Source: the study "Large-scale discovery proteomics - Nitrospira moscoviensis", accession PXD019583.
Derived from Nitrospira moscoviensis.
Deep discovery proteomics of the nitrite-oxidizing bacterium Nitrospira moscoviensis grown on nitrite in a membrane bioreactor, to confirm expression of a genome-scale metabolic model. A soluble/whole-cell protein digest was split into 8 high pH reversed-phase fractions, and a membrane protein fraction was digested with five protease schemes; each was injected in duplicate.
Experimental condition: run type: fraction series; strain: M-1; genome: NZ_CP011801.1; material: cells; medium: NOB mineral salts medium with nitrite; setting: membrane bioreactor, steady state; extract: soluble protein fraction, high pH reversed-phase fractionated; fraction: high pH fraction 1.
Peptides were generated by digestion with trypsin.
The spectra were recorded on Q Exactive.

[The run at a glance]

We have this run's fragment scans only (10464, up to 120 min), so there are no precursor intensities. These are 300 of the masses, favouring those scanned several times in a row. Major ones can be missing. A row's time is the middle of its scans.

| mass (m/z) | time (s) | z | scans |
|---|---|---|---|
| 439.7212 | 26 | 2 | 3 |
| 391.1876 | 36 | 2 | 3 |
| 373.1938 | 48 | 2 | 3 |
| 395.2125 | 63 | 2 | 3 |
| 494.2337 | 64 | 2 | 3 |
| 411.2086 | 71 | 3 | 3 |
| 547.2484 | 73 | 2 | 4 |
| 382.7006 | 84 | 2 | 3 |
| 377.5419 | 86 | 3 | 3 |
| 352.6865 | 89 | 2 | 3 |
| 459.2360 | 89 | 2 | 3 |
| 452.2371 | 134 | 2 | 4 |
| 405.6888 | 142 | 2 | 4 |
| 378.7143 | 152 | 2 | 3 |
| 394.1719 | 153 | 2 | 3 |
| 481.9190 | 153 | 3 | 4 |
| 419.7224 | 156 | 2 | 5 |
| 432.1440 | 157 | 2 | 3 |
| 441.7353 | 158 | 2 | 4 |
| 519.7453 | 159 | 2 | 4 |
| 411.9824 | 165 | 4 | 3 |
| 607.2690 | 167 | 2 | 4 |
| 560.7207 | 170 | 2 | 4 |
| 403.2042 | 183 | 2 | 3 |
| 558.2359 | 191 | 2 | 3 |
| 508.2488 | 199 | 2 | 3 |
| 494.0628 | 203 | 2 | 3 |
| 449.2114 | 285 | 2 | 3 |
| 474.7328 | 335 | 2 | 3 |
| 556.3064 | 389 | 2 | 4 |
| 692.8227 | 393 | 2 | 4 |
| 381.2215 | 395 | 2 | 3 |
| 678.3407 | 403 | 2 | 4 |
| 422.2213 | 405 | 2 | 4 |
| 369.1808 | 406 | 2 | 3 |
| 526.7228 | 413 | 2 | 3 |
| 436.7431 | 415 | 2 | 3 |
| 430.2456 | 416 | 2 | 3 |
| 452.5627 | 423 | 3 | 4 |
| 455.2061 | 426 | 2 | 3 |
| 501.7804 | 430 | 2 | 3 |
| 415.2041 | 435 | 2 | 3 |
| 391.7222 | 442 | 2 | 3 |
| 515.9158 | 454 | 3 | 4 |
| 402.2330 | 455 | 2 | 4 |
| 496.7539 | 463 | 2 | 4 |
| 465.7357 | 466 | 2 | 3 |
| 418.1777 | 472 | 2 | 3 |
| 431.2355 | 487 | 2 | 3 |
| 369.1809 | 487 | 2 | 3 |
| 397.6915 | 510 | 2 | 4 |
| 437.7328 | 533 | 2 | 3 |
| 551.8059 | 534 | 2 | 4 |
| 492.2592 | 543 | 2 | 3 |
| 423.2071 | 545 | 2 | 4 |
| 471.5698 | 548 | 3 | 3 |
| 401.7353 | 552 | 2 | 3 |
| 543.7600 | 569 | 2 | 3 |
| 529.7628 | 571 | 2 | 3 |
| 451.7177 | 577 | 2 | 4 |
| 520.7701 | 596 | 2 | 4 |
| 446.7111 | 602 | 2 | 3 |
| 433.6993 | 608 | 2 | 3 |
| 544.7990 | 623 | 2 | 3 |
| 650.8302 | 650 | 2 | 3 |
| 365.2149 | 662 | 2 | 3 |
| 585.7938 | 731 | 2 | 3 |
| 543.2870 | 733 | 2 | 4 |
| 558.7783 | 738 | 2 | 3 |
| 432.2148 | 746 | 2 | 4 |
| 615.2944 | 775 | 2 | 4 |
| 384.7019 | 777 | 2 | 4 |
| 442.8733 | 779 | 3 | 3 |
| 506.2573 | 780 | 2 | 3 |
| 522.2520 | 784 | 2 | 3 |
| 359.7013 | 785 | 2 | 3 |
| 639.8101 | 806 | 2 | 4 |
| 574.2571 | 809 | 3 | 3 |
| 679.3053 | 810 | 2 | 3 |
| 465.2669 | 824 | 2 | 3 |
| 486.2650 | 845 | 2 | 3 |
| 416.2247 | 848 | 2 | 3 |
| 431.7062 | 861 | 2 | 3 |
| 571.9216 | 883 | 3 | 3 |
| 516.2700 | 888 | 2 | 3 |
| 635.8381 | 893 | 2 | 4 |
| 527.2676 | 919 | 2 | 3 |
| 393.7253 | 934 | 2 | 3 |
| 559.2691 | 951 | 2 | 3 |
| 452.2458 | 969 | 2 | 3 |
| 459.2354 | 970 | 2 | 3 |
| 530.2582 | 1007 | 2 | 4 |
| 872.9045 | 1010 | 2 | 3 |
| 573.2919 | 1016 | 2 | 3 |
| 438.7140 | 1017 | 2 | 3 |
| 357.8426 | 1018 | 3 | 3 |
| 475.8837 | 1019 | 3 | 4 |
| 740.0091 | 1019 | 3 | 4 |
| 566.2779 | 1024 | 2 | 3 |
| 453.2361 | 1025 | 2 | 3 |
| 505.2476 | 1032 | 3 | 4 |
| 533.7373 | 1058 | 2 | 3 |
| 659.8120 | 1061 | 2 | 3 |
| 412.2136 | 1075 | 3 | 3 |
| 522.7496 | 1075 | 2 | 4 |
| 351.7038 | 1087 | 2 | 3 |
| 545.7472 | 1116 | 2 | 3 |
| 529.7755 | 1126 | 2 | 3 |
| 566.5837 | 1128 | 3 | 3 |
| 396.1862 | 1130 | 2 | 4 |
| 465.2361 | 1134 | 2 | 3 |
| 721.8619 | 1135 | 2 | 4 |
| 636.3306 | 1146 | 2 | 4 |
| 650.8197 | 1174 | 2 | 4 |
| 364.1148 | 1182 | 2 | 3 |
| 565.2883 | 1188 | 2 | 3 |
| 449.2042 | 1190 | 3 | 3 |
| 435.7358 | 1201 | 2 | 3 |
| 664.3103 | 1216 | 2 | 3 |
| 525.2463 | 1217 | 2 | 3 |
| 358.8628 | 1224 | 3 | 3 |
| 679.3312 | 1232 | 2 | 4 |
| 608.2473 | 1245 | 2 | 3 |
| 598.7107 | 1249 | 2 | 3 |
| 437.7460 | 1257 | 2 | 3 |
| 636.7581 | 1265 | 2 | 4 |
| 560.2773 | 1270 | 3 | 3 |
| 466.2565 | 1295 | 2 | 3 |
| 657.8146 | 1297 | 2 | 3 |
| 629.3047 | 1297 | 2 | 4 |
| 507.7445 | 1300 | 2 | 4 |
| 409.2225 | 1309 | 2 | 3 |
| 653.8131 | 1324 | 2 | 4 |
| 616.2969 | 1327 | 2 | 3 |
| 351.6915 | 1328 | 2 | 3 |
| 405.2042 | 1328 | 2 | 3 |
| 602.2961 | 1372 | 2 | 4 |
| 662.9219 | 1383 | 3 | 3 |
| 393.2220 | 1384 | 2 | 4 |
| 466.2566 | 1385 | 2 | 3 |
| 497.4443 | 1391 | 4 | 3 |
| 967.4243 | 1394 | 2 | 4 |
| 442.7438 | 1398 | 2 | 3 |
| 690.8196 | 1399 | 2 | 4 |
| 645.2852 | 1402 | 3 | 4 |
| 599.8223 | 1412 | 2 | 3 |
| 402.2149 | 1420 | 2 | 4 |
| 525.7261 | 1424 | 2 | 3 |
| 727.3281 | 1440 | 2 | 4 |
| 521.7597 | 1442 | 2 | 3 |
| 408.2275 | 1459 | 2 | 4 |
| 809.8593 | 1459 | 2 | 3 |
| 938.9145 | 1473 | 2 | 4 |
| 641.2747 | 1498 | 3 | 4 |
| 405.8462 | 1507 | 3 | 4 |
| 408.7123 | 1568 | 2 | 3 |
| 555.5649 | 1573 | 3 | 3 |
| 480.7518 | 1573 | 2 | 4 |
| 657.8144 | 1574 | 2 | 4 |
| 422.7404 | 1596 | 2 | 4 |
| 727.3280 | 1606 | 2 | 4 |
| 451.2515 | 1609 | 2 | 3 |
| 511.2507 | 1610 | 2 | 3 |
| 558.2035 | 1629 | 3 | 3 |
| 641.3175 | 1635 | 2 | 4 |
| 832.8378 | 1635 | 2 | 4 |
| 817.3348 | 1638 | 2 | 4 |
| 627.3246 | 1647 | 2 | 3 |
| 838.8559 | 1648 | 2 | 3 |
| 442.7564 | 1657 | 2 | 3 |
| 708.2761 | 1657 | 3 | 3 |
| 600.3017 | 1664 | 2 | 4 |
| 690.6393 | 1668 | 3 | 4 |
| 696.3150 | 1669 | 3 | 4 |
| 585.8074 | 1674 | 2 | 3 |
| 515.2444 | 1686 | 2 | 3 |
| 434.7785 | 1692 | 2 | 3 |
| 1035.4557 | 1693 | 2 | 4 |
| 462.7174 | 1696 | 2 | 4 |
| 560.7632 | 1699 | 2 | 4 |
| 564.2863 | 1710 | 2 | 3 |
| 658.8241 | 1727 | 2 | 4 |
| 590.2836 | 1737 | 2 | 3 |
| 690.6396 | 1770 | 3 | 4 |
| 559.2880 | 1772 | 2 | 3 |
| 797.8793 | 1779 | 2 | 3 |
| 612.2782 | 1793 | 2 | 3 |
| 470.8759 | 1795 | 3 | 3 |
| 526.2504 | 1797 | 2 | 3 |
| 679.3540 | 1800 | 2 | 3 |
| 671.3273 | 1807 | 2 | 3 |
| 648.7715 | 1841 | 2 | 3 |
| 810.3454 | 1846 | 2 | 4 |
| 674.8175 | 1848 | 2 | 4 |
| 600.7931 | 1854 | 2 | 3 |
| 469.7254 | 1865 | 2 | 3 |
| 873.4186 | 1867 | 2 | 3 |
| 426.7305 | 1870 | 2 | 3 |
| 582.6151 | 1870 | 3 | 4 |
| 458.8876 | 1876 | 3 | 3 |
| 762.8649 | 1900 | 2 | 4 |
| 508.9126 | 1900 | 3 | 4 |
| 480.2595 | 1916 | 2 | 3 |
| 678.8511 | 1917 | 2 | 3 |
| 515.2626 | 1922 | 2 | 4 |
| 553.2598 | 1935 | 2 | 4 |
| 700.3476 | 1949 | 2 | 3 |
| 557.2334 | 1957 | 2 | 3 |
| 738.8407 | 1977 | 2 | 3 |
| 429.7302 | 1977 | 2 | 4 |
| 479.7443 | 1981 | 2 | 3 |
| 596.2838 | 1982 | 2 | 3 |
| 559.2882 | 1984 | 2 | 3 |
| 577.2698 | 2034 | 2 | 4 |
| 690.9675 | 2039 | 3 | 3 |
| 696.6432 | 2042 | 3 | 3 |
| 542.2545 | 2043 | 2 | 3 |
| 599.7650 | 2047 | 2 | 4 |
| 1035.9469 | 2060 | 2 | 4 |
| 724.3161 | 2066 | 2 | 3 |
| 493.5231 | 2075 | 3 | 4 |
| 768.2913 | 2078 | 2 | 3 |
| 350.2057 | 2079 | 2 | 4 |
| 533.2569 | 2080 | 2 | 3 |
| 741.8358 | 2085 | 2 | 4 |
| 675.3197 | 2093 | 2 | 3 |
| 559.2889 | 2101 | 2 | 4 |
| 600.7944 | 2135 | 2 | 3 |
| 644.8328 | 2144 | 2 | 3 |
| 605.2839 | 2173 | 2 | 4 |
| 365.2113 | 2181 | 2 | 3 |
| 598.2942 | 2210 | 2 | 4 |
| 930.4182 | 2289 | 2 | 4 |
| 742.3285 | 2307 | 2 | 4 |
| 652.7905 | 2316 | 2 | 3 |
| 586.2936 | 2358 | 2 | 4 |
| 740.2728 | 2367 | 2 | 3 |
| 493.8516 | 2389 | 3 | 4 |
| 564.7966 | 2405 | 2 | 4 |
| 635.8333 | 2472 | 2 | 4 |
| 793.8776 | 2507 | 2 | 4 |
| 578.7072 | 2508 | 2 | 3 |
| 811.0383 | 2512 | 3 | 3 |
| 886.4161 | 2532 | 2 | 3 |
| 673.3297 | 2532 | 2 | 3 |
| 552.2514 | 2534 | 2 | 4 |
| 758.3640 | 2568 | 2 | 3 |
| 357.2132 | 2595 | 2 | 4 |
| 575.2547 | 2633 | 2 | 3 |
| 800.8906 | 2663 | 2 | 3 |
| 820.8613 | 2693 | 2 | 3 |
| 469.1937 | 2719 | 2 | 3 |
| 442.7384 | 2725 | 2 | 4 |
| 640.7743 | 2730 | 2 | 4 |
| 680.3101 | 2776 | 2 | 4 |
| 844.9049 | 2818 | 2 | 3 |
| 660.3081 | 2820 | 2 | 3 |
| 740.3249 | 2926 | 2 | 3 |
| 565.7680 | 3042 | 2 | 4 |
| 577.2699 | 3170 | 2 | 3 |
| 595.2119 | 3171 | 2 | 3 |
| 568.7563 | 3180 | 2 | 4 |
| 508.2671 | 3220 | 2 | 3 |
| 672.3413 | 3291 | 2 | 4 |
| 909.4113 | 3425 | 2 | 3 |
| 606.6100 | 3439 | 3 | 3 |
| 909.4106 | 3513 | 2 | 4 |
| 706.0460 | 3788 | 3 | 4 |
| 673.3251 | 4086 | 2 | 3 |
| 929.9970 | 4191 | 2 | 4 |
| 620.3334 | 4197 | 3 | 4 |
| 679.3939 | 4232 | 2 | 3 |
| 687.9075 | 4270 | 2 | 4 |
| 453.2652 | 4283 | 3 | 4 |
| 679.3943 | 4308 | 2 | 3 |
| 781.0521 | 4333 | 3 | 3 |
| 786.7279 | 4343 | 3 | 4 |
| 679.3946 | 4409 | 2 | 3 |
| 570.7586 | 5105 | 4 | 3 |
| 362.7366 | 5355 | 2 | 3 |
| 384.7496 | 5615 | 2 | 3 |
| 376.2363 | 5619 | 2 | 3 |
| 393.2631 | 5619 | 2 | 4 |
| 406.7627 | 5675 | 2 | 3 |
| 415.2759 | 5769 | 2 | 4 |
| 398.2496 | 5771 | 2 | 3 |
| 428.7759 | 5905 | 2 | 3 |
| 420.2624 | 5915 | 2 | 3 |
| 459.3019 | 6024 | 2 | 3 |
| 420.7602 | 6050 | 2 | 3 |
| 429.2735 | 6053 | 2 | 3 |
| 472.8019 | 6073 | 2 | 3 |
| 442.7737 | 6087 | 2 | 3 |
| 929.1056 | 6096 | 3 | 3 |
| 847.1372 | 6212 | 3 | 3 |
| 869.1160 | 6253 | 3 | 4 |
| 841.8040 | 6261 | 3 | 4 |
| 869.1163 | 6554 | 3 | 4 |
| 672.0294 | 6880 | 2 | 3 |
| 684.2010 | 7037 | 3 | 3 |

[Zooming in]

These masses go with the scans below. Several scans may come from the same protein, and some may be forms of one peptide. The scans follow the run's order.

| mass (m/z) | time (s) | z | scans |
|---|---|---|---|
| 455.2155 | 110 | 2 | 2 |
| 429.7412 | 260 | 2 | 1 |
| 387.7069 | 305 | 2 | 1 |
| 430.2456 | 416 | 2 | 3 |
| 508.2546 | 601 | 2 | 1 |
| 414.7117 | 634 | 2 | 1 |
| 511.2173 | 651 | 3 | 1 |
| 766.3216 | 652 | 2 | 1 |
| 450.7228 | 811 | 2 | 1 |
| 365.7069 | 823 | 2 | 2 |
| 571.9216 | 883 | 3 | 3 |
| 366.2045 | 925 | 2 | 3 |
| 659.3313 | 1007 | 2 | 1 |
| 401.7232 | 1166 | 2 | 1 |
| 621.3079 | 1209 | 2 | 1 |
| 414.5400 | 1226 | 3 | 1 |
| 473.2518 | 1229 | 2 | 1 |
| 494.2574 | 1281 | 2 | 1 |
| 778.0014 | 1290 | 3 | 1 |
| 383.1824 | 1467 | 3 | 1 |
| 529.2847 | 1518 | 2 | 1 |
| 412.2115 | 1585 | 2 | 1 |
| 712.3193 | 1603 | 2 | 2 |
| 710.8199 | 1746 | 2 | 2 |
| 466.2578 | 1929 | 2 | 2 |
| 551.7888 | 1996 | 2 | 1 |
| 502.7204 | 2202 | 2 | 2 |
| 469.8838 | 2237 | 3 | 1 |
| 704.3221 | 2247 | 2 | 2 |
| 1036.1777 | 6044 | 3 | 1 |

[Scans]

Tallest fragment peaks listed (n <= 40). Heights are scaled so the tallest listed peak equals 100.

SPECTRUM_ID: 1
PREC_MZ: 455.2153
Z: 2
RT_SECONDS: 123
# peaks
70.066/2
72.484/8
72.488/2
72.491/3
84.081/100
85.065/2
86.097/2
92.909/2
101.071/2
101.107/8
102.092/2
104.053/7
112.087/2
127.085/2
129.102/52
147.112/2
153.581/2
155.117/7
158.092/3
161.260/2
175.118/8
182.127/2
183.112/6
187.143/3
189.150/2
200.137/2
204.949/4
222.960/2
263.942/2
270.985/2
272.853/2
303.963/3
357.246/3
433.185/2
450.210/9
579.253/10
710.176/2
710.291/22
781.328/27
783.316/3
Matched peaks: 175.118 [y1 +R], 450.210 [y4 +SGM], 579.253 [y5 +E], 710.291 [y6 +M], 781.328 [y7 +A], 200.137 [b2 +KA], 158.092 [y1-NH3], 433.185 [y4-NH3], 182.127 [b2-H2O], 183.112 [b2-NH3], 101.107 [a1], 84.081 [immonium K-NH3], 104.053 [immonium M], 112.087 [immonium R-NH3]
Leading candidate: KAMESGMR - 99%
Source protein: Small ribosomal subunit protein uS11 (rpsK, A0A0K2G9W5)

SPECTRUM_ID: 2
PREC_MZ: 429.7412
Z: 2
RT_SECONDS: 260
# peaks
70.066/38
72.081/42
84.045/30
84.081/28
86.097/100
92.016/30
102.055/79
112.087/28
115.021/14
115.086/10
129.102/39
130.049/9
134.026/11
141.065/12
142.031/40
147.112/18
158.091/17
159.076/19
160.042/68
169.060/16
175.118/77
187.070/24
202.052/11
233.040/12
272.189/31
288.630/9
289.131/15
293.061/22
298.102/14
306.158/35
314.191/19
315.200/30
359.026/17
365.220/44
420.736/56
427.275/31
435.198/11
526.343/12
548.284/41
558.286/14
Matched peaks: 175.118 [y1 +R], 272.189 [y4++ +VIR], 365.220 [y6++ +GE], 187.070 [b2 +EG], 158.091 [y1-NH3], 314.191 [y2-NH3], 427.275 [y3-NH3], 526.343 [y4-NH3], 169.060 [b2-H2O], 298.102 [b3-H2O], 102.055 [a1], 159.076 [a2], 420.736 [precursor-H2O++], 72.081 [immonium V], 84.045 [immonium E-H2O], 86.097 [immonium L/I], 112.087 [immonium R-NH3]
Leading candidate: EGEVIRR - 95%
Source protein: Transcriptional repressor NrdR (nrdR, A0A0K2G6T1)

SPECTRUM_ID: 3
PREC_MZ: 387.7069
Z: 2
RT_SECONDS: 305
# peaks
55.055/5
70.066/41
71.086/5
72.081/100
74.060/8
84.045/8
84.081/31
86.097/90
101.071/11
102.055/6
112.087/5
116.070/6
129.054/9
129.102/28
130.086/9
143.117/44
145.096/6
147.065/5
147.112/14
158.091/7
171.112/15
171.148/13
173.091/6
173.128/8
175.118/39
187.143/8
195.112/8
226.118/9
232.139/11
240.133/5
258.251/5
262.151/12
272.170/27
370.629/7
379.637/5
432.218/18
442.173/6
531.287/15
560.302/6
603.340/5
Matched peaks: 175.118 [y1 +R], 232.139 [y2 +G], 432.218 [y4 +AE], 531.287 [y5 +V], 158.091 [y1-NH3], 226.118 [b3-H2O], 72.081 [immonium V], 84.045 [immonium E-H2O], 102.055 [immonium E], 112.087 [immonium R-NH3]
Leading candidate: GSVVAEGR - 75% or something else - 25%
Source protein: Cytidylate kinase (cmk, A0A0K2G758), if the peptide is right

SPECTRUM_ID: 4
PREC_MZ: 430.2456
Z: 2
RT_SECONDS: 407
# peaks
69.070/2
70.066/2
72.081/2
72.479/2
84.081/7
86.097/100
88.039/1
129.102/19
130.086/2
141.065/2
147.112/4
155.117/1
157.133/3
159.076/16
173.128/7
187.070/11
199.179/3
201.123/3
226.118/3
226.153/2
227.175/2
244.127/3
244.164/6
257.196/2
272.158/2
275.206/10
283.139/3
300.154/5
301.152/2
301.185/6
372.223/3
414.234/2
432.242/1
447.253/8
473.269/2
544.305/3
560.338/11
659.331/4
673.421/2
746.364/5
Matched peaks: 147.112 [y1 +K], 275.206 [y2 +K], 447.253 [y4 +GN(deam)], 560.338 [y5 +L], 673.421 [y6 +I], 187.070 [b2 +DA], 300.154 [b3 +I], 129.102 [y1-H2O], 130.086 [y1-NH3], 257.196 [y2-H2O], 372.223 [y3-H2O], 88.039 [a1], 159.076 [a2], 272.158 [a3], 199.179 [int. IL-CO], 227.175 [int. IL], 244.127 [int. N(deam)K], 301.152 [int. GN(deam)K], 414.234 [int. LGN(deam)K], 84.081 [immonium K-NH3], 86.097 [immonium L/I]
Leading candidate: DAILGN(deam)KK - 95%
Source protein: Viral histone-like protein (hupB, A0A0K2GIF8)

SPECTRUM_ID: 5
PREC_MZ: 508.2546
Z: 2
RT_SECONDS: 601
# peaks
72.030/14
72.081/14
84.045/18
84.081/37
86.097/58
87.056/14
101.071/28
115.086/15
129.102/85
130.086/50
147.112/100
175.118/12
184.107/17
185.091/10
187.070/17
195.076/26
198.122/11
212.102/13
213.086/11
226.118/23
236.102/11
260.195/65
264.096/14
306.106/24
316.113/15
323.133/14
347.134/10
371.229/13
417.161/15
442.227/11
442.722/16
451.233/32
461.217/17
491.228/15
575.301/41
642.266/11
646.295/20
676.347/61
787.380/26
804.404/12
Matched peaks: 147.112 [y1 +K], 260.195 [y2 +I], 575.301 [y5 +GEE], 676.347 [y6 +T], 804.404 [y7 +Q], 451.233 [y8++ +P], 212.102 [b2 +NP], 129.102 [y1-H2O], 130.086 [y1-NH3], 371.229 [y3-H2O], 787.380 [y7-NH3], 442.227 [y8-H2O++], 442.722 [y8-NH3++], 195.076 [b2-NH3], 323.133 [b3-NH3], 87.056 [a1], 184.107 [a2], 187.070 [int. GE], 198.122 [int. PQ-CO], 226.118 [int. PQ], 316.113 [int. GEE], 417.161 [int. TGEE], 642.266 [int. PQTGEE], 84.045 [immonium E-H2O], 84.081 [immonium K-NH3], 86.097 [immonium L/I], 101.071 [immonium Q]
Leading candidate: NPQTGEEIK - 99%
Source protein: Viral histone-like protein (hupB, A0A0K2GIF8)

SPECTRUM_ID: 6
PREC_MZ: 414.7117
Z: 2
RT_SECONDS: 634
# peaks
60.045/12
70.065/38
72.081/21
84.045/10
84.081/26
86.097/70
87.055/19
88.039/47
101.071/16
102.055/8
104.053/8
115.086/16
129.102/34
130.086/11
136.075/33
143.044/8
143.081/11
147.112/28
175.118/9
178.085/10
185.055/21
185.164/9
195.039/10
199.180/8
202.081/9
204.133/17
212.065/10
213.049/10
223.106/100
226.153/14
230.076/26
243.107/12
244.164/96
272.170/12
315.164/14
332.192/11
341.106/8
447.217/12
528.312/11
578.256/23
Matched peaks: 147.112 [y1 +K], 244.164 [y2 +P], 528.312 [y5 +GNI], 230.076 [b2 +DN], 129.102 [y1-H2O], 130.086 [y1-NH3], 226.153 [y2-H2O], 212.065 [b2-H2O], 213.049 [b2-NH3], 341.106 [b4-NH3], 88.039 [a1], 202.081 [a2], 243.107 [int. NAG], 70.065 [immonium P], 84.081 [immonium K-NH3], 86.097 [immonium L/I], 87.055 [immonium N]
Leading candidate: DNAGNIPK - 98%
Source protein: Glycogen operon protein GlgX-like protein (glgX, A0A0K2GH55)

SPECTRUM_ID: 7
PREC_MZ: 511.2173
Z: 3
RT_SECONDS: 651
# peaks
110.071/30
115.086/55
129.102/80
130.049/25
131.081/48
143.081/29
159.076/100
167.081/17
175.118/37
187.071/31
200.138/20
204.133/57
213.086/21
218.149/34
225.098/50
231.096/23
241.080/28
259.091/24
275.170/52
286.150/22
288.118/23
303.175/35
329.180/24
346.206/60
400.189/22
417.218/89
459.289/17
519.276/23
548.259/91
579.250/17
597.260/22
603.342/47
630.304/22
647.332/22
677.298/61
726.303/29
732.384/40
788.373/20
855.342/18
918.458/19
Matched peaks: 175.118 [y1 +R], 303.175 [y2 +Q], 417.218 [y3 +N], 548.259 [y4 +M], 677.298 [y5 +E], 143.081 [b2 +AA], 597.260 [b6], 726.303 [b7 +E], 855.342 [b8 +E], 286.150 [y2-NH3], 400.189 [y3-NH3], 579.250 [b6-H2O], 115.086 [a2], 110.071 [immonium H]
Leading candidate: AASHTEEEEMNQR - 99%
Source protein: Uncharacterized protein (NITMOv2_2386, A0A0K2GCW2)
Likely co-fragmented peptide: KAETQTEVQTAEAK (3+), giving 200.138 [b2], 218.149 [y2], 329.180 [b3], 519.276 [y5], 647.332 [y6], 788.373 [b7]

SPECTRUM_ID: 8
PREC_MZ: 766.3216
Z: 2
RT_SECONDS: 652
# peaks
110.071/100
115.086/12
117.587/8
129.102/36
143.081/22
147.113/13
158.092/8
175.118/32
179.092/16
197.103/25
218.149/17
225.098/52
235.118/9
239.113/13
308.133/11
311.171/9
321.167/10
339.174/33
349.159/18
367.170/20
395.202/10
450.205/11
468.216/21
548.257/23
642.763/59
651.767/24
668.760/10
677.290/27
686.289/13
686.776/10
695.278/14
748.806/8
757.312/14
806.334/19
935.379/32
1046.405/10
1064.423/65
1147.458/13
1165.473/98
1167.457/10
Same neutral mass as scan 7, at another charge and at about the same time. Recurring here: that scan's b2, y1, y4 and y5.
Matched peaks: 175.118 [y1 +R], 548.257 [y4 +MNQ], 677.290 [y5 +E], 806.334 [y6 +E], 935.379 [y7 +E], 1064.423 [y8 +E], 1165.473 [y9 +T], 651.767 [y10++ +H], 695.278 [y11++ +S], 143.081 [b2 +AA], 367.170 [b4 +SH], 468.216 [b5 +T], 158.092 [y1-NH3], 1046.405 [y8-H2O], 1147.458 [y9-H2O], 642.763 [y10-H2O++], 686.776 [y11-NH3++], 349.159 [b4-H2O], 450.205 [b5-H2O], 115.086 [a2], 339.174 [a4], 757.312 [precursor-H2O++], 197.103 [int. SH-CO], 225.098 [int. SH], 239.113 [int. HT], 110.071 [immonium H]
Leading candidate: AASHTEEEEMNQR - 99%
Source protein: Uncharacterized protein (NITMOv2_2386, A0A0K2GCW2)

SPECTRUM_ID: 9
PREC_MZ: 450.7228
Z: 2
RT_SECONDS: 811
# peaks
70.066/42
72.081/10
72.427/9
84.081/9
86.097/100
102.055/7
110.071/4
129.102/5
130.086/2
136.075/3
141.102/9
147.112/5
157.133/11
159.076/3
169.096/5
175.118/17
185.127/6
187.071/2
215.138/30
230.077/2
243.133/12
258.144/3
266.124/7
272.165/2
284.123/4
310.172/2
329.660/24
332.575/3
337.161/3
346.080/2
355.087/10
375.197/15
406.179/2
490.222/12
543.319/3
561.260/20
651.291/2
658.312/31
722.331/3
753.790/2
Matched peaks: 175.118 [y1 +R], 375.197 [y3 +AE], 490.222 [y4 +D], 561.260 [y5 +A], 658.312 [y6 +P], 329.660 [y6++], 243.133 [b2 +IE], 215.138 [a2], 141.102 [int. PA-CO], 159.076 [int. AD-CO], 169.096 [int. PA], 187.071 [int. AD], 284.123 [int. PAD], 70.066 [immonium P], 86.097 [immonium L/I], 102.055 [immonium E]
Leading candidate: IEPADAER - 98%
Source protein: Cytidylate kinase (cmk, A0A0K2G758)

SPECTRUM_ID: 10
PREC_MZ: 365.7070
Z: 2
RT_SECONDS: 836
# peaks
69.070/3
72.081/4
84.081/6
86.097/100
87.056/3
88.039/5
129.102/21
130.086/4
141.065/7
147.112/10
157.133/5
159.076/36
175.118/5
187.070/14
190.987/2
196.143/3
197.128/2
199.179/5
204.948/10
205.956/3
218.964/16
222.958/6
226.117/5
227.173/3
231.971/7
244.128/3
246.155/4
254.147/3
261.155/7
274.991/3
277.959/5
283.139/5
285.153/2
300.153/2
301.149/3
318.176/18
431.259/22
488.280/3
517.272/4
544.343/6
Against scan 4, this peptide measures about 129.08 Da lighter. Shared peaks include that scan's b2, b3 and y1. Moved by the same mass: that scan's y4 to 318.176 (y3 here), y5 to 431.259 (y4 here), y6 to 544.343 (y5 here).
Matched peaks: 147.112 [y1 +K], 261.155 [y2 +N], 318.176 [y3 +G], 431.259 [y4 +L], 544.343 [y5 +I], 187.070 [b2 +DA], 300.153 [b3 +I], 129.102 [y1-H2O], 130.086 [y1-NH3], 244.128 [y2-NH3], 301.149 [y3-NH3], 88.039 [a1], 159.076 [a2], 199.179 [int. IL-CO], 227.173 [int. IL], 285.153 [int. LGN], 84.081 [immonium K-NH3], 86.097 [immonium L/I], 87.056 [immonium N]
Leading candidate: DAILGNK - 99%
Source protein: Viral histone-like protein (hupB, A0A0K2GIF8)

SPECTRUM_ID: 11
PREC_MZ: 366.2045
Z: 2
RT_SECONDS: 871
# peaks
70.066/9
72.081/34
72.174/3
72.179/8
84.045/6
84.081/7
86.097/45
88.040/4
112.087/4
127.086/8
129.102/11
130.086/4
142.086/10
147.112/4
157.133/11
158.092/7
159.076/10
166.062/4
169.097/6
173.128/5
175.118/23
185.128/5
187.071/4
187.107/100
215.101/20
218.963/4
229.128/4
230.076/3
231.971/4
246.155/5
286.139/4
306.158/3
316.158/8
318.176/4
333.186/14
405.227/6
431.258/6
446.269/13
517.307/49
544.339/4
Matched peaks: 175.118 [y1 +R], 246.155 [y2 +A], 333.186 [y3 +S], 446.269 [y4 +I], 517.307 [y5 +A], 215.101 [b2 +DV], 286.139 [b3 +A], 158.092 [y1-NH3], 229.128 [y2-NH3], 316.158 [y3-NH3], 88.040 [a1], 187.107 [a2], 157.133 [int. AI-CO], 159.076 [int. SA], 185.128 [int. AI], 72.081 [immonium V], 86.097 [immonium L/I], 112.087 [immonium R-NH3]
Leading candidate: DVAISAR - 98%
Source protein: Hydrogenase maturation protein (hypE, A0A088NNR9)

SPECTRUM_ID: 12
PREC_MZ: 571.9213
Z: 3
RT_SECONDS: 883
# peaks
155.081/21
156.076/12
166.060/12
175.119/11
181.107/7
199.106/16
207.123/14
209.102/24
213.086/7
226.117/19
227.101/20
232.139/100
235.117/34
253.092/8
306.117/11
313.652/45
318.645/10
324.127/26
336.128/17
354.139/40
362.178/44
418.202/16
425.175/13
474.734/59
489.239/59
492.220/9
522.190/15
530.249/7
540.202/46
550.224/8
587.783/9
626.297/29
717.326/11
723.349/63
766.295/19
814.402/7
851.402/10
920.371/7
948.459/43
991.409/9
Matched peaks: 175.119 [y1 +R], 232.139 [y2 +G], 418.202 [y4 +AD], 489.239 [y5 +A], 626.297 [y6 +H], 313.652 [y6++], 723.349 [y7 +P], 362.178 [y7++], 851.402 [y9 +GA], 948.459 [y10 +P], 474.734 [y10++], 587.783 [y12++ +PE], 354.139 [b3 +TDH], 425.175 [b4 +A], 540.202 [b5 +D], 766.295 [b7 +PE], 920.371 [b9 +PG], 991.409 [b10 +A], 530.249 [y11-H2O++], 336.128 [b3-H2O], 522.190 [b5-H2O], 155.081 [int. PG], 181.107 [int. HA-CO], 199.106 [int. PE-CO], 207.123 [int. PH-CO], 209.102 [int. HA], 213.086 [int. DP], 226.117 [int. PGA], 227.101 [int. PE], 235.117 [int. PH], 253.092 [int. DH], 324.127 [int. DHA], 492.220 [int. PHAAD]
Leading candidate: TDHADPEPGAPHAADGR - 99%
Source protein: Putative octaheme cytochrome c (NITMOv2_1281, A0A0K2GA08)

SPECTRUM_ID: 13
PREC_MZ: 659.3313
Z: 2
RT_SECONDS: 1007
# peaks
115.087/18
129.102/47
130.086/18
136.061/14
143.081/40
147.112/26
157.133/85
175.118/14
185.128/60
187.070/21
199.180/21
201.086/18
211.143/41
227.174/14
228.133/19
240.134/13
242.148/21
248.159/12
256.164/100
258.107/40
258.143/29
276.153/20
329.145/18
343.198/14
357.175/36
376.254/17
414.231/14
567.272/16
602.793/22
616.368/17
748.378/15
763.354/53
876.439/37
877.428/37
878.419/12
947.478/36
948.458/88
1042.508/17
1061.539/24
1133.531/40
Matched peaks: 147.112 [y1 +K], 276.153 [y2 +E], 763.354 [y6], 876.439 [y7 +I], 947.478 [y8 +A], 1133.531 [y10 +GE], 567.272 [y10++], 602.793 [y11++ +A], 185.128 [b2 +LA], 242.148 [b3 +G], 1042.508 [b10], 129.102 [y1-H2O], 130.086 [y1-NH3], 258.143 [y2-H2O], 157.133 [a2], 258.107 [int. AGE], 329.145 [int. AGEA]
Leading candidate: LAGEAISERDEK - 99%
Source protein: Glycogen operon protein GlgX-like protein (glgX, A0A0K2GH55)

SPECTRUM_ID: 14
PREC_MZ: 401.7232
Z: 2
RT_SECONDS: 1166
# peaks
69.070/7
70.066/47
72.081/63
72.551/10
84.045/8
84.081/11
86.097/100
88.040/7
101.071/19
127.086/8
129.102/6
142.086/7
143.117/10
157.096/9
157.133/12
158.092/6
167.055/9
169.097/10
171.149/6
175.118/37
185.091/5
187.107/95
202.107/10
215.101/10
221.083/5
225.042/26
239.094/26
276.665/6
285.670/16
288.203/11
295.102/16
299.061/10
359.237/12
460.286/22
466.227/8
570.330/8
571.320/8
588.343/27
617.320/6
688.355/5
Matched peaks: 175.118 [y1 +R], 288.203 [y2 +L], 359.237 [y3 +A], 460.286 [y4 +T], 588.343 [y5 +Q], 215.101 [b2 +DV], 158.092 [y1-NH3], 570.330 [y5-H2O], 571.320 [y5-NH3], 285.670 [y5-H2O++], 88.040 [a1], 187.107 [a2], 72.081 [immonium V], 84.045 [immonium Q-NH3], 86.097 [immonium L/I], 101.071 [immonium Q]
Leading candidate: DVQTALR - 90%
Source protein: Homoserine dehydrogenase (hom, A0A0K2GJN8)

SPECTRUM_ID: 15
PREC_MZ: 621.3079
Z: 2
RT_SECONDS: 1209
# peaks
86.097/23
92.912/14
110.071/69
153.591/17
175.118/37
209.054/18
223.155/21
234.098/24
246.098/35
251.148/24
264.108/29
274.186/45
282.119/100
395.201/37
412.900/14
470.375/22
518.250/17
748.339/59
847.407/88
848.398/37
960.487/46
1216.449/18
Matched peaks: 175.118 [y1 +R], 274.186 [y2 +V], 518.250 [y4 +DE], 748.339 [y6 +TE], 847.407 [y7 +V], 960.487 [y8 +L], 282.119 [b3 +GSH], 395.201 [b4 +L], 264.108 [b3-H2O], 223.155 [int. HL-CO], 251.148 [int. HL], 86.097 [immonium L/I], 110.071 [immonium H]
Leading candidate: GSHLVTEDEVR - 99%
Source protein: Chaperone protein DnaK (dnaK, A0A0K2GIK4)

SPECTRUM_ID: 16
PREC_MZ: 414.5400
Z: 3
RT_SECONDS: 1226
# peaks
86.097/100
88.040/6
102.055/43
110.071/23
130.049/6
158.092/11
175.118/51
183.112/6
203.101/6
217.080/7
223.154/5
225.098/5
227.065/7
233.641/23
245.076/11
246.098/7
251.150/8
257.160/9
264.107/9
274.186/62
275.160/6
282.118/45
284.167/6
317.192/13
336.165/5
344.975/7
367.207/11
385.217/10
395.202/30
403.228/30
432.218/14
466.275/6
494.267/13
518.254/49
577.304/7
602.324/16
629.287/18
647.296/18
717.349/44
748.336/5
Same neutral mass as scan 15, in a different charge state and at about the same time. Shared peaks include scan 15's b3, b4, y1, y2 and y4.
Matched peaks: 175.118 [y1 +R], 274.186 [y2 +V], 403.228 [y3 +E], 518.254 [y4 +D], 647.296 [y5 +E], 282.118 [b3 +GSH], 395.202 [b4 +L], 494.267 [b5 +V], 158.092 [y1-NH3], 257.160 [y2-NH3], 385.217 [y3-H2O], 629.287 [y5-H2O], 264.107 [b3-H2O], 577.304 [b6-H2O], 367.207 [a4], 466.275 [a5], 217.080 [int. ED-CO], 223.154 [int. HL-CO], 225.098 [int. SH], 227.065 [int. ED-H2O], 245.076 [int. ED], 251.150 [int. HL], 86.097 [immonium L/I], 88.040 [immonium D], 102.055 [immonium E], 110.071 [immonium H]
Leading candidate: GSHLVTEDEVR - 99%
Source protein: Chaperone protein DnaK (dnaK, A0A0K2GIK4)

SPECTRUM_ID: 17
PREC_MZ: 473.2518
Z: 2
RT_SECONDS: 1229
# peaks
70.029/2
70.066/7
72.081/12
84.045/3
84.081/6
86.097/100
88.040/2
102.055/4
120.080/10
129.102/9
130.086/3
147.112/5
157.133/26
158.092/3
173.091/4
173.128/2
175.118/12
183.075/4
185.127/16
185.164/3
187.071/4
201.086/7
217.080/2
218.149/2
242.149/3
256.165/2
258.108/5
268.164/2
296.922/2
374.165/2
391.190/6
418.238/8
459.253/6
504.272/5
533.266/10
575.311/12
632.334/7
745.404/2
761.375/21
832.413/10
Relative to scan 13, the neutral mass is about 372.16 Da lighter. The peaks in common include that scan's b2 and b3. Shifted by that mass: that scan's y6 to 391.190 (y3 here), y7 to 504.272 (y4 here), y8 to 575.311 (y5 here), y10 to 761.375 (y7 here).
Matched peaks: 175.118 [y1 +R], 391.190 [y3 +SE], 504.272 [y4 +I], 575.311 [y5 +A], 761.375 [y7 +GE], 832.413 [y8 +A], 185.127 [b2 +LA], 242.149 [b3 +G], 158.092 [y1-NH3], 374.165 [y3-NH3], 157.133 [a2], 173.091 [int. EA-CO], 183.075 [int. EA-H2O], 187.071 [int. GE], 201.086 [int. EA], 217.080 [int. SE], 258.108 [int. AGE], 84.045 [immonium E-H2O], 86.097 [immonium L/I], 102.055 [immonium E]
Leading candidate: LAGEAISER - 99%
Source protein: Glycogen operon protein GlgX-like protein (glgX, A0A0K2GH55)

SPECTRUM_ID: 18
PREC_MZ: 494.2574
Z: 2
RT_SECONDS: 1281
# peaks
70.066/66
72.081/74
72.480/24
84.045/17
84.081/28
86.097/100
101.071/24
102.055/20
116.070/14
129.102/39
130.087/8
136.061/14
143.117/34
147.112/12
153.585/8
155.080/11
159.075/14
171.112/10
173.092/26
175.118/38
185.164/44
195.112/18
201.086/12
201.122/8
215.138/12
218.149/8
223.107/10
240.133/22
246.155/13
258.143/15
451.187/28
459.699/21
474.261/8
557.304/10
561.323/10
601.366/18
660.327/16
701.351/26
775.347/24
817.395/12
Matched peaks: 175.118 [y1 +R], 246.155 [y2 +A], 474.261 [y4 +VE], 660.327 [y6 +GE], 775.347 [y7 +D], 185.164 [a2], 72.081 [immonium V], 84.045 [immonium E-H2O], 86.097 [immonium L/I], 102.055 [immonium E]
Leading candidate: LVDGEVEAR - 98%
Source protein: Homoserine dehydrogenase (hom, A0A0K2GJN8)

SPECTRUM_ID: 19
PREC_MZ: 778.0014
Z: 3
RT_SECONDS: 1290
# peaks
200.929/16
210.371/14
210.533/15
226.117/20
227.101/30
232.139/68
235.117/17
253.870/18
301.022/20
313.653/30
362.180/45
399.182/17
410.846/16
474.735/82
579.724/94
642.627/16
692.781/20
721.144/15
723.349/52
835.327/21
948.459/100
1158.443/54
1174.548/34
Relative to scan 12, the neutral mass is about 618.24 Da heavier. Recurring here: scan 12's y2, y6++, y7, y7++, y10 and y10++. Shifted by that mass: that scan's b5 to 1158.443 (b10 here).
Matched peaks: 232.139 [y2 +GR], 313.653 [y6++], 723.349 [y7 +P], 362.180 [y7++], 948.459 [y10 +PGA], 474.735 [y10++], 1174.548 [y12 +PE], 835.327 [b7], 1158.443 [b10 +HAD], 579.724 [b10++], 692.781 [b12++ +PE], 226.117 [int. PGA], 227.101 [int. PE], 235.117 [int. PH]
Leading candidate: MDDTRTDHADPEPGAPHAADGR - 90%
Source protein: Putative octaheme cytochrome c (NITMOv2_1281, A0A0K2GA08)

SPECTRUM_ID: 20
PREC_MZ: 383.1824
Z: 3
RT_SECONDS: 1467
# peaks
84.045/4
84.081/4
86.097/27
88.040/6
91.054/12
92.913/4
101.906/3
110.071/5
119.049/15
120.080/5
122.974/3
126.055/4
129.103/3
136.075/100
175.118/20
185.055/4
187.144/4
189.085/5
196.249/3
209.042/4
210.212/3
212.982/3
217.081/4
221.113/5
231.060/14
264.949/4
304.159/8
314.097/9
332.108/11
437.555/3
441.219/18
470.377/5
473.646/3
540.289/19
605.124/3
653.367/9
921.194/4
Matched peaks: 175.118 [y1 +R], 304.159 [y2 +E], 441.219 [y3 +H], 221.113 [y3++], 540.289 [y4 +V], 653.367 [y5 +L], 189.085 [int. DT-CO], 217.081 [int. DT], 231.060 [int. DD], 314.097 [int. DDT-H2O], 332.108 [int. DDT], 84.045 [immonium E-H2O], 86.097 [immonium L/I], 88.040 [immonium D], 110.071 [immonium H], 136.075 [immonium Y]
Leading candidate: YDDTLVHER - 99%
Source protein: Lipopolysaccharide core biosynthesis glycosyltransferase WaaE (waaE, A0A0K2GH34)

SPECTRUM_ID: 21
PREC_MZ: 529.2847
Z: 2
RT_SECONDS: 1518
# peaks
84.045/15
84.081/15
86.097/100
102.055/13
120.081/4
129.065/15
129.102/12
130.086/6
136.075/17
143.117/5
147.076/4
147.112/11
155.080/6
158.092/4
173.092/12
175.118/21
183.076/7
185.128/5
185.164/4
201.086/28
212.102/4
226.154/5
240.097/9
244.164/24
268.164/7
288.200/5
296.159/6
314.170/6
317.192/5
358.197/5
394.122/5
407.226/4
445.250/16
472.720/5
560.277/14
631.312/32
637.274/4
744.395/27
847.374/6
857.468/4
Matched peaks: 175.118 [y1 +R], 317.192 [y3 +AA], 445.250 [y4 +Q], 560.277 [y5 +D], 631.312 [y6 +A], 744.395 [y7 +L], 201.086 [b2 +EA], 314.170 [b3 +I], 158.092 [y1-NH3], 183.076 [b2-H2O], 296.159 [b3-H2O], 102.055 [a1], 173.092 [a2], 185.128 [int. AI], 84.045 [immonium E-H2O], 86.097 [immonium L/I]
Leading candidate: EAILADQAAR - 99%
Source protein: NFACT RNA-binding domain-containing protein (NITMOv2_3667, A0A0K2GGU2)

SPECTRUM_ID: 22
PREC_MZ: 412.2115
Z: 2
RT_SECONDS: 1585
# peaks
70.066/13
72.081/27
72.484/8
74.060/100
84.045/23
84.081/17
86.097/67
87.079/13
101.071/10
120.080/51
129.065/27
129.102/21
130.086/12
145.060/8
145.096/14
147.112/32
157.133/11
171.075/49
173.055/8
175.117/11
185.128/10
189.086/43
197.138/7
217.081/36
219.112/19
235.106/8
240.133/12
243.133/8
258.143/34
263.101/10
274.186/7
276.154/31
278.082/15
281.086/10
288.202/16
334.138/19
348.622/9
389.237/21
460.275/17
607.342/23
Matched peaks: 147.112 [y1 +K], 276.154 [y2 +E], 389.237 [y3 +I], 460.275 [y4 +A], 607.342 [y5 +F], 217.081 [b2 +TD], 129.102 [y1-H2O], 130.086 [y1-NH3], 258.143 [y2-H2O], 74.060 [a1], 189.086 [a2], 157.133 [int. AI-CO], 185.128 [int. AI], 219.112 [int. FA], 235.106 [int. DF-CO], 243.133 [int. IE], 263.101 [int. DF], 334.138 [int. DFA], 84.045 [immonium E-H2O], 84.081 [immonium K-NH3], 86.097 [immonium L/I], 120.080 [immonium F]
Leading candidate: TDFAIEK - 99%
Source protein: Uncharacterized protein (NITMOv2_3515, A0A0K2GH28)

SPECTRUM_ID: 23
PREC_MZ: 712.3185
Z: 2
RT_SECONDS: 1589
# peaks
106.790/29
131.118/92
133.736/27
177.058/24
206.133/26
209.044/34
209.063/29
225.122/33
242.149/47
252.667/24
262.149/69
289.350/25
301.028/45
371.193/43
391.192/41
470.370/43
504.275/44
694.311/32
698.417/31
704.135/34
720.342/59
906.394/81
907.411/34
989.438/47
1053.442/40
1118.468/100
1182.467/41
Matched peaks: 262.149 [y2 +SR], 391.192 [y3 +E], 504.275 [y4 +I], 720.342 [y6 +SE], 1053.442 [y9 +M(ox)GE], 242.149 [b2 +IQ], 371.193 [b3 +E], 225.122 [b2-NH3]
Leading candidate: IQEM(ox)GESEIESR - 99%
Source protein: Transcriptional repressor NrdR (nrdR, A0A0K2G6T1)

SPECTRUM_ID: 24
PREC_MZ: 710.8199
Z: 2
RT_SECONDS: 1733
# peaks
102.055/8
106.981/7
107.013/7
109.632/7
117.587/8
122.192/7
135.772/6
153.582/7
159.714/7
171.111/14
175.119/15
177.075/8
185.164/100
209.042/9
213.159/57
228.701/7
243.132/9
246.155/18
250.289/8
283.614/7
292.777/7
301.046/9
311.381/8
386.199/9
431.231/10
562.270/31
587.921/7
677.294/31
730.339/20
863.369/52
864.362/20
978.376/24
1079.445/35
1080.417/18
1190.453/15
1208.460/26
Matched peaks: 175.119 [y1 +R], 431.231 [y3 +QQ], 562.270 [y4 +M], 677.294 [y5 +D], 863.369 [y7 +GE], 978.376 [y8 +D], 1079.445 [y9 +T], 1208.460 [y10 +E], 213.159 [b2 +VL], 1190.453 [y10-H2O], 185.164 [a2], 243.132 [int. LE], 102.055 [immonium E]
Leading candidate: VLETDGEDMQQR - 99%
Source protein: Putative 3-hydroxyisobutyrate dehydrogenase (NITMOv2_2331, A0A0K2GCR0)

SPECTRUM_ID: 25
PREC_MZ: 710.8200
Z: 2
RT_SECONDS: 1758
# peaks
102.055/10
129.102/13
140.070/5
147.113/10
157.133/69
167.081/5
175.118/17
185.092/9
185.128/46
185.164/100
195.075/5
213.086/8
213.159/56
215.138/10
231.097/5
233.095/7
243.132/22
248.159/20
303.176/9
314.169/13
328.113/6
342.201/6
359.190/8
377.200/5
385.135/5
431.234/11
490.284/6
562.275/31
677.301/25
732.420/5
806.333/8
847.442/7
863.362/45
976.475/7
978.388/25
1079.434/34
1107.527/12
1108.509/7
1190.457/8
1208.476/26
The same precursor as scan 24 and at about the same time. The peaks in common include that scan's y1, y3, y4, y5, y7, y8, y9 and y10.
Matched peaks: 175.118 [y1 +R], 303.176 [y2 +Q], 431.234 [y3 +Q], 562.275 [y4 +M], 677.301 [y5 +D], 863.362 [y7 +GE], 978.388 [y8 +D], 1079.434 [y9 +T], 1208.476 [y10 +E], 213.159 [b2 +VL], 342.201 [b3 +E], 1190.457 [y10-H2O], 185.164 [a2], 213.086 [int. ET-H2O], 215.138 [int. LE-CO], 231.097 [int. ET], 243.132 [int. LE], 102.055 [immonium E]
Leading candidate: VLETDGEDMQQR - 99%
Source protein: Putative 3-hydroxyisobutyrate dehydrogenase (NITMOv2_2331, A0A0K2GCR0)
Likely co-fragmented peptide: ALEMEDNKLETK (2+), giving 147.113 [y1], 185.128 [b2], 248.159 [y2], 314.169 [b3], 377.200 [y3], 490.284 [y4], 732.420 [y6], 847.442 [y7], 1107.527 [y9]

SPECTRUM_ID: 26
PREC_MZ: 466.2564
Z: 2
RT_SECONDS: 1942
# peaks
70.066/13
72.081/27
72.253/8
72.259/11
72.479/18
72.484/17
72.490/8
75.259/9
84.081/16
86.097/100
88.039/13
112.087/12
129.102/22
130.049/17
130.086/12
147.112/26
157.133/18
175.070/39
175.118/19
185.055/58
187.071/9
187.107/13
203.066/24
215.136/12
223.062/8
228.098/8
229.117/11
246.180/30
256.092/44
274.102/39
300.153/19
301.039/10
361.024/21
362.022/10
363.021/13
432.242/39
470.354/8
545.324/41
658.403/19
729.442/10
Matched peaks: 147.112 [y1 +K], 246.180 [y2 +V], 432.242 [y4 +GE], 545.324 [y5 +I], 658.403 [y6 +I], 729.442 [y7 +A], 203.066 [b2 +DS], 274.102 [b3 +A], 129.102 [y1-H2O], 130.086 [y1-NH3], 185.055 [b2-H2O], 256.092 [b3-H2O], 88.039 [a1], 175.070 [a2], 187.071 [int. GE], 229.117 [int. EV], 300.153 [int. IGE], 72.081 [immonium V], 84.081 [immonium K-NH3], 86.097 [immonium L/I]
Leading candidate: DSAIIGEVK - 99%
Source protein: Hydrogenase maturation protein (hypE, A0A088NNR9)

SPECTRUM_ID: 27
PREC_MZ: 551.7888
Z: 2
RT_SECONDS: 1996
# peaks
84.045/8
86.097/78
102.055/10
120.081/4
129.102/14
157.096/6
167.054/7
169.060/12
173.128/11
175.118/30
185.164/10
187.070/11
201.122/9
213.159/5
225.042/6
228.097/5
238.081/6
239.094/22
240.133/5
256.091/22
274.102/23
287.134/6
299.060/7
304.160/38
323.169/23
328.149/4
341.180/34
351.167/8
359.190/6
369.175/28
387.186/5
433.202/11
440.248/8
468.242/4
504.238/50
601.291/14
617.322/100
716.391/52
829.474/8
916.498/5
Matched peaks: 175.118 [y1 +R], 304.160 [y2 +E], 433.202 [y3 +E], 504.238 [y4 +A], 617.322 [y5 +I], 716.391 [y6 +V], 829.474 [y7 +L], 916.498 [y8 +S], 187.070 [b2 +EG], 274.102 [b3 +S], 387.186 [b4 +L], 287.134 [y2-NH3], 169.060 [b2-H2O], 256.091 [b3-H2O], 369.175 [b4-H2O], 468.242 [b5-H2O], 102.055 [a1], 359.190 [a4], 173.128 [int. SL-CO], 185.164 [int. LV-CO], 201.122 [int. SL], 213.159 [int. LV], 84.045 [immonium E-H2O], 86.097 [immonium L/I]
Leading candidate: EGSLVIAEER - 99%
Source protein: SpoVT-AbrB domain-containing protein (NITMOv2_3142, A0A0K2GF10)

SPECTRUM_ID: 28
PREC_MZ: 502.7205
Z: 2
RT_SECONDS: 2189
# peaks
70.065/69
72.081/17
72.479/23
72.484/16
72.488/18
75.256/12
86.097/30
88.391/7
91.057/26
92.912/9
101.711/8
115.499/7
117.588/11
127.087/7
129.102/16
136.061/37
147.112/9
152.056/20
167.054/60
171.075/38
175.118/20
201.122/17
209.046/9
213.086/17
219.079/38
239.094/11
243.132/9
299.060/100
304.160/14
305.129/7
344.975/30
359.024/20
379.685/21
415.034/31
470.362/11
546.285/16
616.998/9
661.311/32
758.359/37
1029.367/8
Matched peaks: 175.118 [y1 +R], 304.160 [y2 +E], 546.285 [y4 +IE], 661.311 [y5 +D], 758.359 [y6 +P], 379.685 [y6++], 219.079 [a2], 70.065 [immonium P], 86.097 [immonium L/I]
Leading candidate: DMPDIEER - 99%
Source protein: Chromosomal replication initiator protein DnaA (dnaA, A0A0K2G696)

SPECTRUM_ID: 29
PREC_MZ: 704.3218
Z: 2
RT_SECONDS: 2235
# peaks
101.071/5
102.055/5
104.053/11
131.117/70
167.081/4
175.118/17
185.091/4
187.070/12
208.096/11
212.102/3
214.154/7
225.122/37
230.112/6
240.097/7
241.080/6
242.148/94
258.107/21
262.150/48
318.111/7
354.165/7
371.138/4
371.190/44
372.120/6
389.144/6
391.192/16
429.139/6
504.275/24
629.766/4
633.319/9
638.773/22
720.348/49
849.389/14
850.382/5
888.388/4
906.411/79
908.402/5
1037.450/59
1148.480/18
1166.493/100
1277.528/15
Against scan 23, this peptide measures about 15.99 Da lighter. Recurring here: that scan's b2, b3, y2, y3, y4 and y6. Moved by the same mass: that scan's y9 to 1037.450.
Matched peaks: 175.118 [y1 +R], 262.150 [y2 +S], 391.192 [y3 +E], 504.275 [y4 +I], 633.319 [y5 +E], 720.348 [y6 +S], 849.389 [y7 +E], 906.411 [y8 +G], 1037.450 [y9 +M], 1166.493 [y10 +E], 242.148 [b2 +IQ], 371.190 [b3 +E], 1148.480 [y10-H2O], 1277.528 [y11-NH3], 638.773 [y11-H2O++], 225.122 [b2-NH3], 354.165 [b3-NH3], 214.154 [a2], 187.070 [int. GE], 230.112 [int. QE-CO], 240.097 [int. QE-H2O], 258.107 [int. QE], 318.111 [int. EMG], 371.138 [int. QEM-H2O], 389.144 [int. QEM], 101.071 [immonium Q], 102.055 [immonium E], 104.053 [immonium M]
Leading candidate: IQEMGESEIESR - 99%
Source protein: Transcriptional repressor NrdR (nrdR, A0A0K2G6T1)

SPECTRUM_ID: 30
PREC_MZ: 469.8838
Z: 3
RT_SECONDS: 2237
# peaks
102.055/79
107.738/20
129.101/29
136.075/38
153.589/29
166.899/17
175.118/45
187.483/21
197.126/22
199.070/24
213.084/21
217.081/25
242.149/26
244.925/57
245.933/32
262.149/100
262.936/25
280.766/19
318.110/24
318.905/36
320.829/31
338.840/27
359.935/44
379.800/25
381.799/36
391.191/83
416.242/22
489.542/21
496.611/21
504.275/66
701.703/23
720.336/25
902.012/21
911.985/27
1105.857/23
The same neutral mass as scan 29, at another charge and at about the same time. The peaks in common include that scan's b2, y1, y2, y3 and y4.
Matched peaks: 175.118 [y1 +R], 262.149 [y2 +S], 391.191 [y3 +E], 504.275 [y4 +I], 242.149 [b2 +IQ], 318.110 [int. EMG], 102.055 [immonium E]
Leading candidate: IQEMGESEIESR - 90%
Source protein: Transcriptional repressor NrdR (nrdR, A0A0K2G6T1)

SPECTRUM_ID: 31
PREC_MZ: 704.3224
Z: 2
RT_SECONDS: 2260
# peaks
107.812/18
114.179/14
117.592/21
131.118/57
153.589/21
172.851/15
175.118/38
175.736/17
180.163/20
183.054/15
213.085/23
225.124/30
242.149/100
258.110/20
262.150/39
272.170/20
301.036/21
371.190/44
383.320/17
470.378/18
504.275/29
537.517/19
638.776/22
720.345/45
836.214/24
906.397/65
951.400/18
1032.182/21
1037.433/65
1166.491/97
The same neutral mass as scan 30, at another charge and at about the same time. Shared peaks include scan 30's b2, y1, y2 and y4.
Matched peaks: 175.118 [y1 +R], 262.150 [y2 +S], 504.275 [y4 +IE], 720.345 [y6 +SE], 1166.491 [y10], 242.149 [b2 +IQ], 371.190 [b3 +E], 638.776 [y11-H2O++], 225.124 [b2-NH3]
Leading candidate: IQEMGESEIESR - 99%
Source protein: Transcriptional repressor NrdR (nrdR, A0A0K2G6T1)

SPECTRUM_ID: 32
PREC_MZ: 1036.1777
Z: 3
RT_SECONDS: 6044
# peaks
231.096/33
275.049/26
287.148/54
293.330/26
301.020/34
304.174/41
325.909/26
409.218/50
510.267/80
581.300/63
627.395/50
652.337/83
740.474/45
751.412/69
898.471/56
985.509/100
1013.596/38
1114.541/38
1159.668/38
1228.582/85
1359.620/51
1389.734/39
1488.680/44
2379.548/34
Matched peaks: 409.218 [y3 +FSR], 510.267 [y4 +T], 581.300 [y5 +A], 652.337 [y6 +A], 751.412 [y7 +V], 898.471 [y8 +F], 985.509 [y9 +S], 1114.541 [y10 +E], 1228.582 [y11 +N], 1359.620 [y12 +M], 1488.680 [y13 +E], 304.174 [b2 +FR], 627.395 [b5 +PLL], 740.474 [b6 +L], 1159.668 [b10], 1389.734 [b12 +TE], 287.148 [b2-NH3], 231.096 [int. TE]
Leading candidate: FRPLLLQSGFTEQTEMNESFVAATFSR - 99%
Source protein: Uncharacterized protein (NITMOv2_1321, A0A0K2GA47)

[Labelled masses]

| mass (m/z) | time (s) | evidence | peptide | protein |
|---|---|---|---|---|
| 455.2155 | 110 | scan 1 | KAMESGMR | rpsK |
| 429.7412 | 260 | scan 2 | EGEVIRR | nrdR |
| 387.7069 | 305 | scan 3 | GSVVAEGR (uncertain) | cmk, if the peptide is right |
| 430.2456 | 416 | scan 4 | DAILGN(deam)KK | hupB |
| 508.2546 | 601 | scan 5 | NPQTGEEIK | hupB |
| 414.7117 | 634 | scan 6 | DNAGNIPK | glgX |
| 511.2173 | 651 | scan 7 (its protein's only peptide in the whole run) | AASHTEEEEMNQR | Uncharacterized protein (A0A0K2GCW2) (rests on one peptide) |
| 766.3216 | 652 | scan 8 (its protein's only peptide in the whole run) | AASHTEEEEMNQR | Uncharacterized protein (A0A0K2GCW2) (rests on one peptide) |
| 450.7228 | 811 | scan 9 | IEPADAER | cmk |
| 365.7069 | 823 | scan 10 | DAILGNK | hupB |
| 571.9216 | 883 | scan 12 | TDHADPEPGAPHAADGR | Putative octaheme cytochrome c (A0A0K2GA08) |
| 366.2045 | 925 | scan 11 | DVAISAR | hypE |
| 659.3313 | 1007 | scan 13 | LAGEAISERDEK | glgX |
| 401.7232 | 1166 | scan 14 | DVQTALR | hom |
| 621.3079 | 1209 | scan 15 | GSHLVTEDEVR | dnaK |
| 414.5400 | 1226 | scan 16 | GSHLVTEDEVR | dnaK |
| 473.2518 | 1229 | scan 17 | LAGEAISER | glgX |
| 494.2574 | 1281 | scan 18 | LVDGEVEAR | hom |
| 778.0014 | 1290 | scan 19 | MDDTRTDHADPEPGAPHAADGR | Putative octaheme cytochrome c (A0A0K2GA08) |
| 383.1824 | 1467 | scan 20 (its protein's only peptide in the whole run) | YDDTLVHER | waaE (rests on one peptide) |
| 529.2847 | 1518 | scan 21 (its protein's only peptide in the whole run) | EAILADQAAR | NFACT RNA-binding domain-containing protein (A0A0K2GGU2) (rests on one peptide) |
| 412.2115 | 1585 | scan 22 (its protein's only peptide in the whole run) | TDFAIEK | Uncharacterized protein (A0A0K2GH28) (rests on one peptide) |
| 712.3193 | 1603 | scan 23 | IQEM(ox)GESEIESR | nrdR |
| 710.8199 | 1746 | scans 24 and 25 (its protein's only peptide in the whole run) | VLETDGEDMQQR | Putative 3-hydroxyisobutyrate dehydrogenase (A0A0K2GCR0) (rests on one peptide) |
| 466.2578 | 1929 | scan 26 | DSAIIGEVK | hypE |
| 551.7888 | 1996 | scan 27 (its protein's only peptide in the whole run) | EGSLVIAEER | SpoVT-AbrB domain-containing protein (A0A0K2GF10) (rests on one peptide) |
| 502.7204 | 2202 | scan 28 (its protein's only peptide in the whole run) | DMPDIEER | dnaA (rests on one peptide) |
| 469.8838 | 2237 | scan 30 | IQEMGESEIESR | nrdR |
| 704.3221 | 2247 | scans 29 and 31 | IQEMGESEIESR | nrdR |
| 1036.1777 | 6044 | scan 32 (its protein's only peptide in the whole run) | FRPLLLQSGFTEQTEMNESFVAATFSR | Uncharacterized protein (A0A0K2GA47) (rests on one peptide) |

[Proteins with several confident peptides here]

- Scans 2, 23, 29, 30 and 31: 2 peptides of Transcriptional repressor NrdR (nrdR, A0A0K2G6T1). These scans cover residues 21-27 and 95-106 of its 154 residues.
- Scans 4, 5 and 10: 3 peptides of Viral histone-like protein (hupB, A0A0K2GIF8). These scans cover residues 64-72 and 89-96 of its 96 residues.
- Scans 6, 13 and 17: 3 peptides of Glycogen operon protein GlgX-like protein (glgX, A0A0K2GH55). These scans cover residues 135-142 and 631-642 of its 715 residues.
- Scans 11 and 26: 2 peptides of Hydrogenase maturation protein (hypE, A0A088NNR9). These scans cover residues 183-189 and 327-335 of its 366 residues.
- Scans 12 and 19: 2 peptides of Putative octaheme cytochrome c (NITMOv2_1281, A0A0K2GA08). These scans cover residues 1-22 of its 474 residues.
- Scans 14 and 18: 2 peptides of Homoserine dehydrogenase (hom, A0A0K2GJN8). These scans cover residues 255-263 and 409-415 of its 437 residues.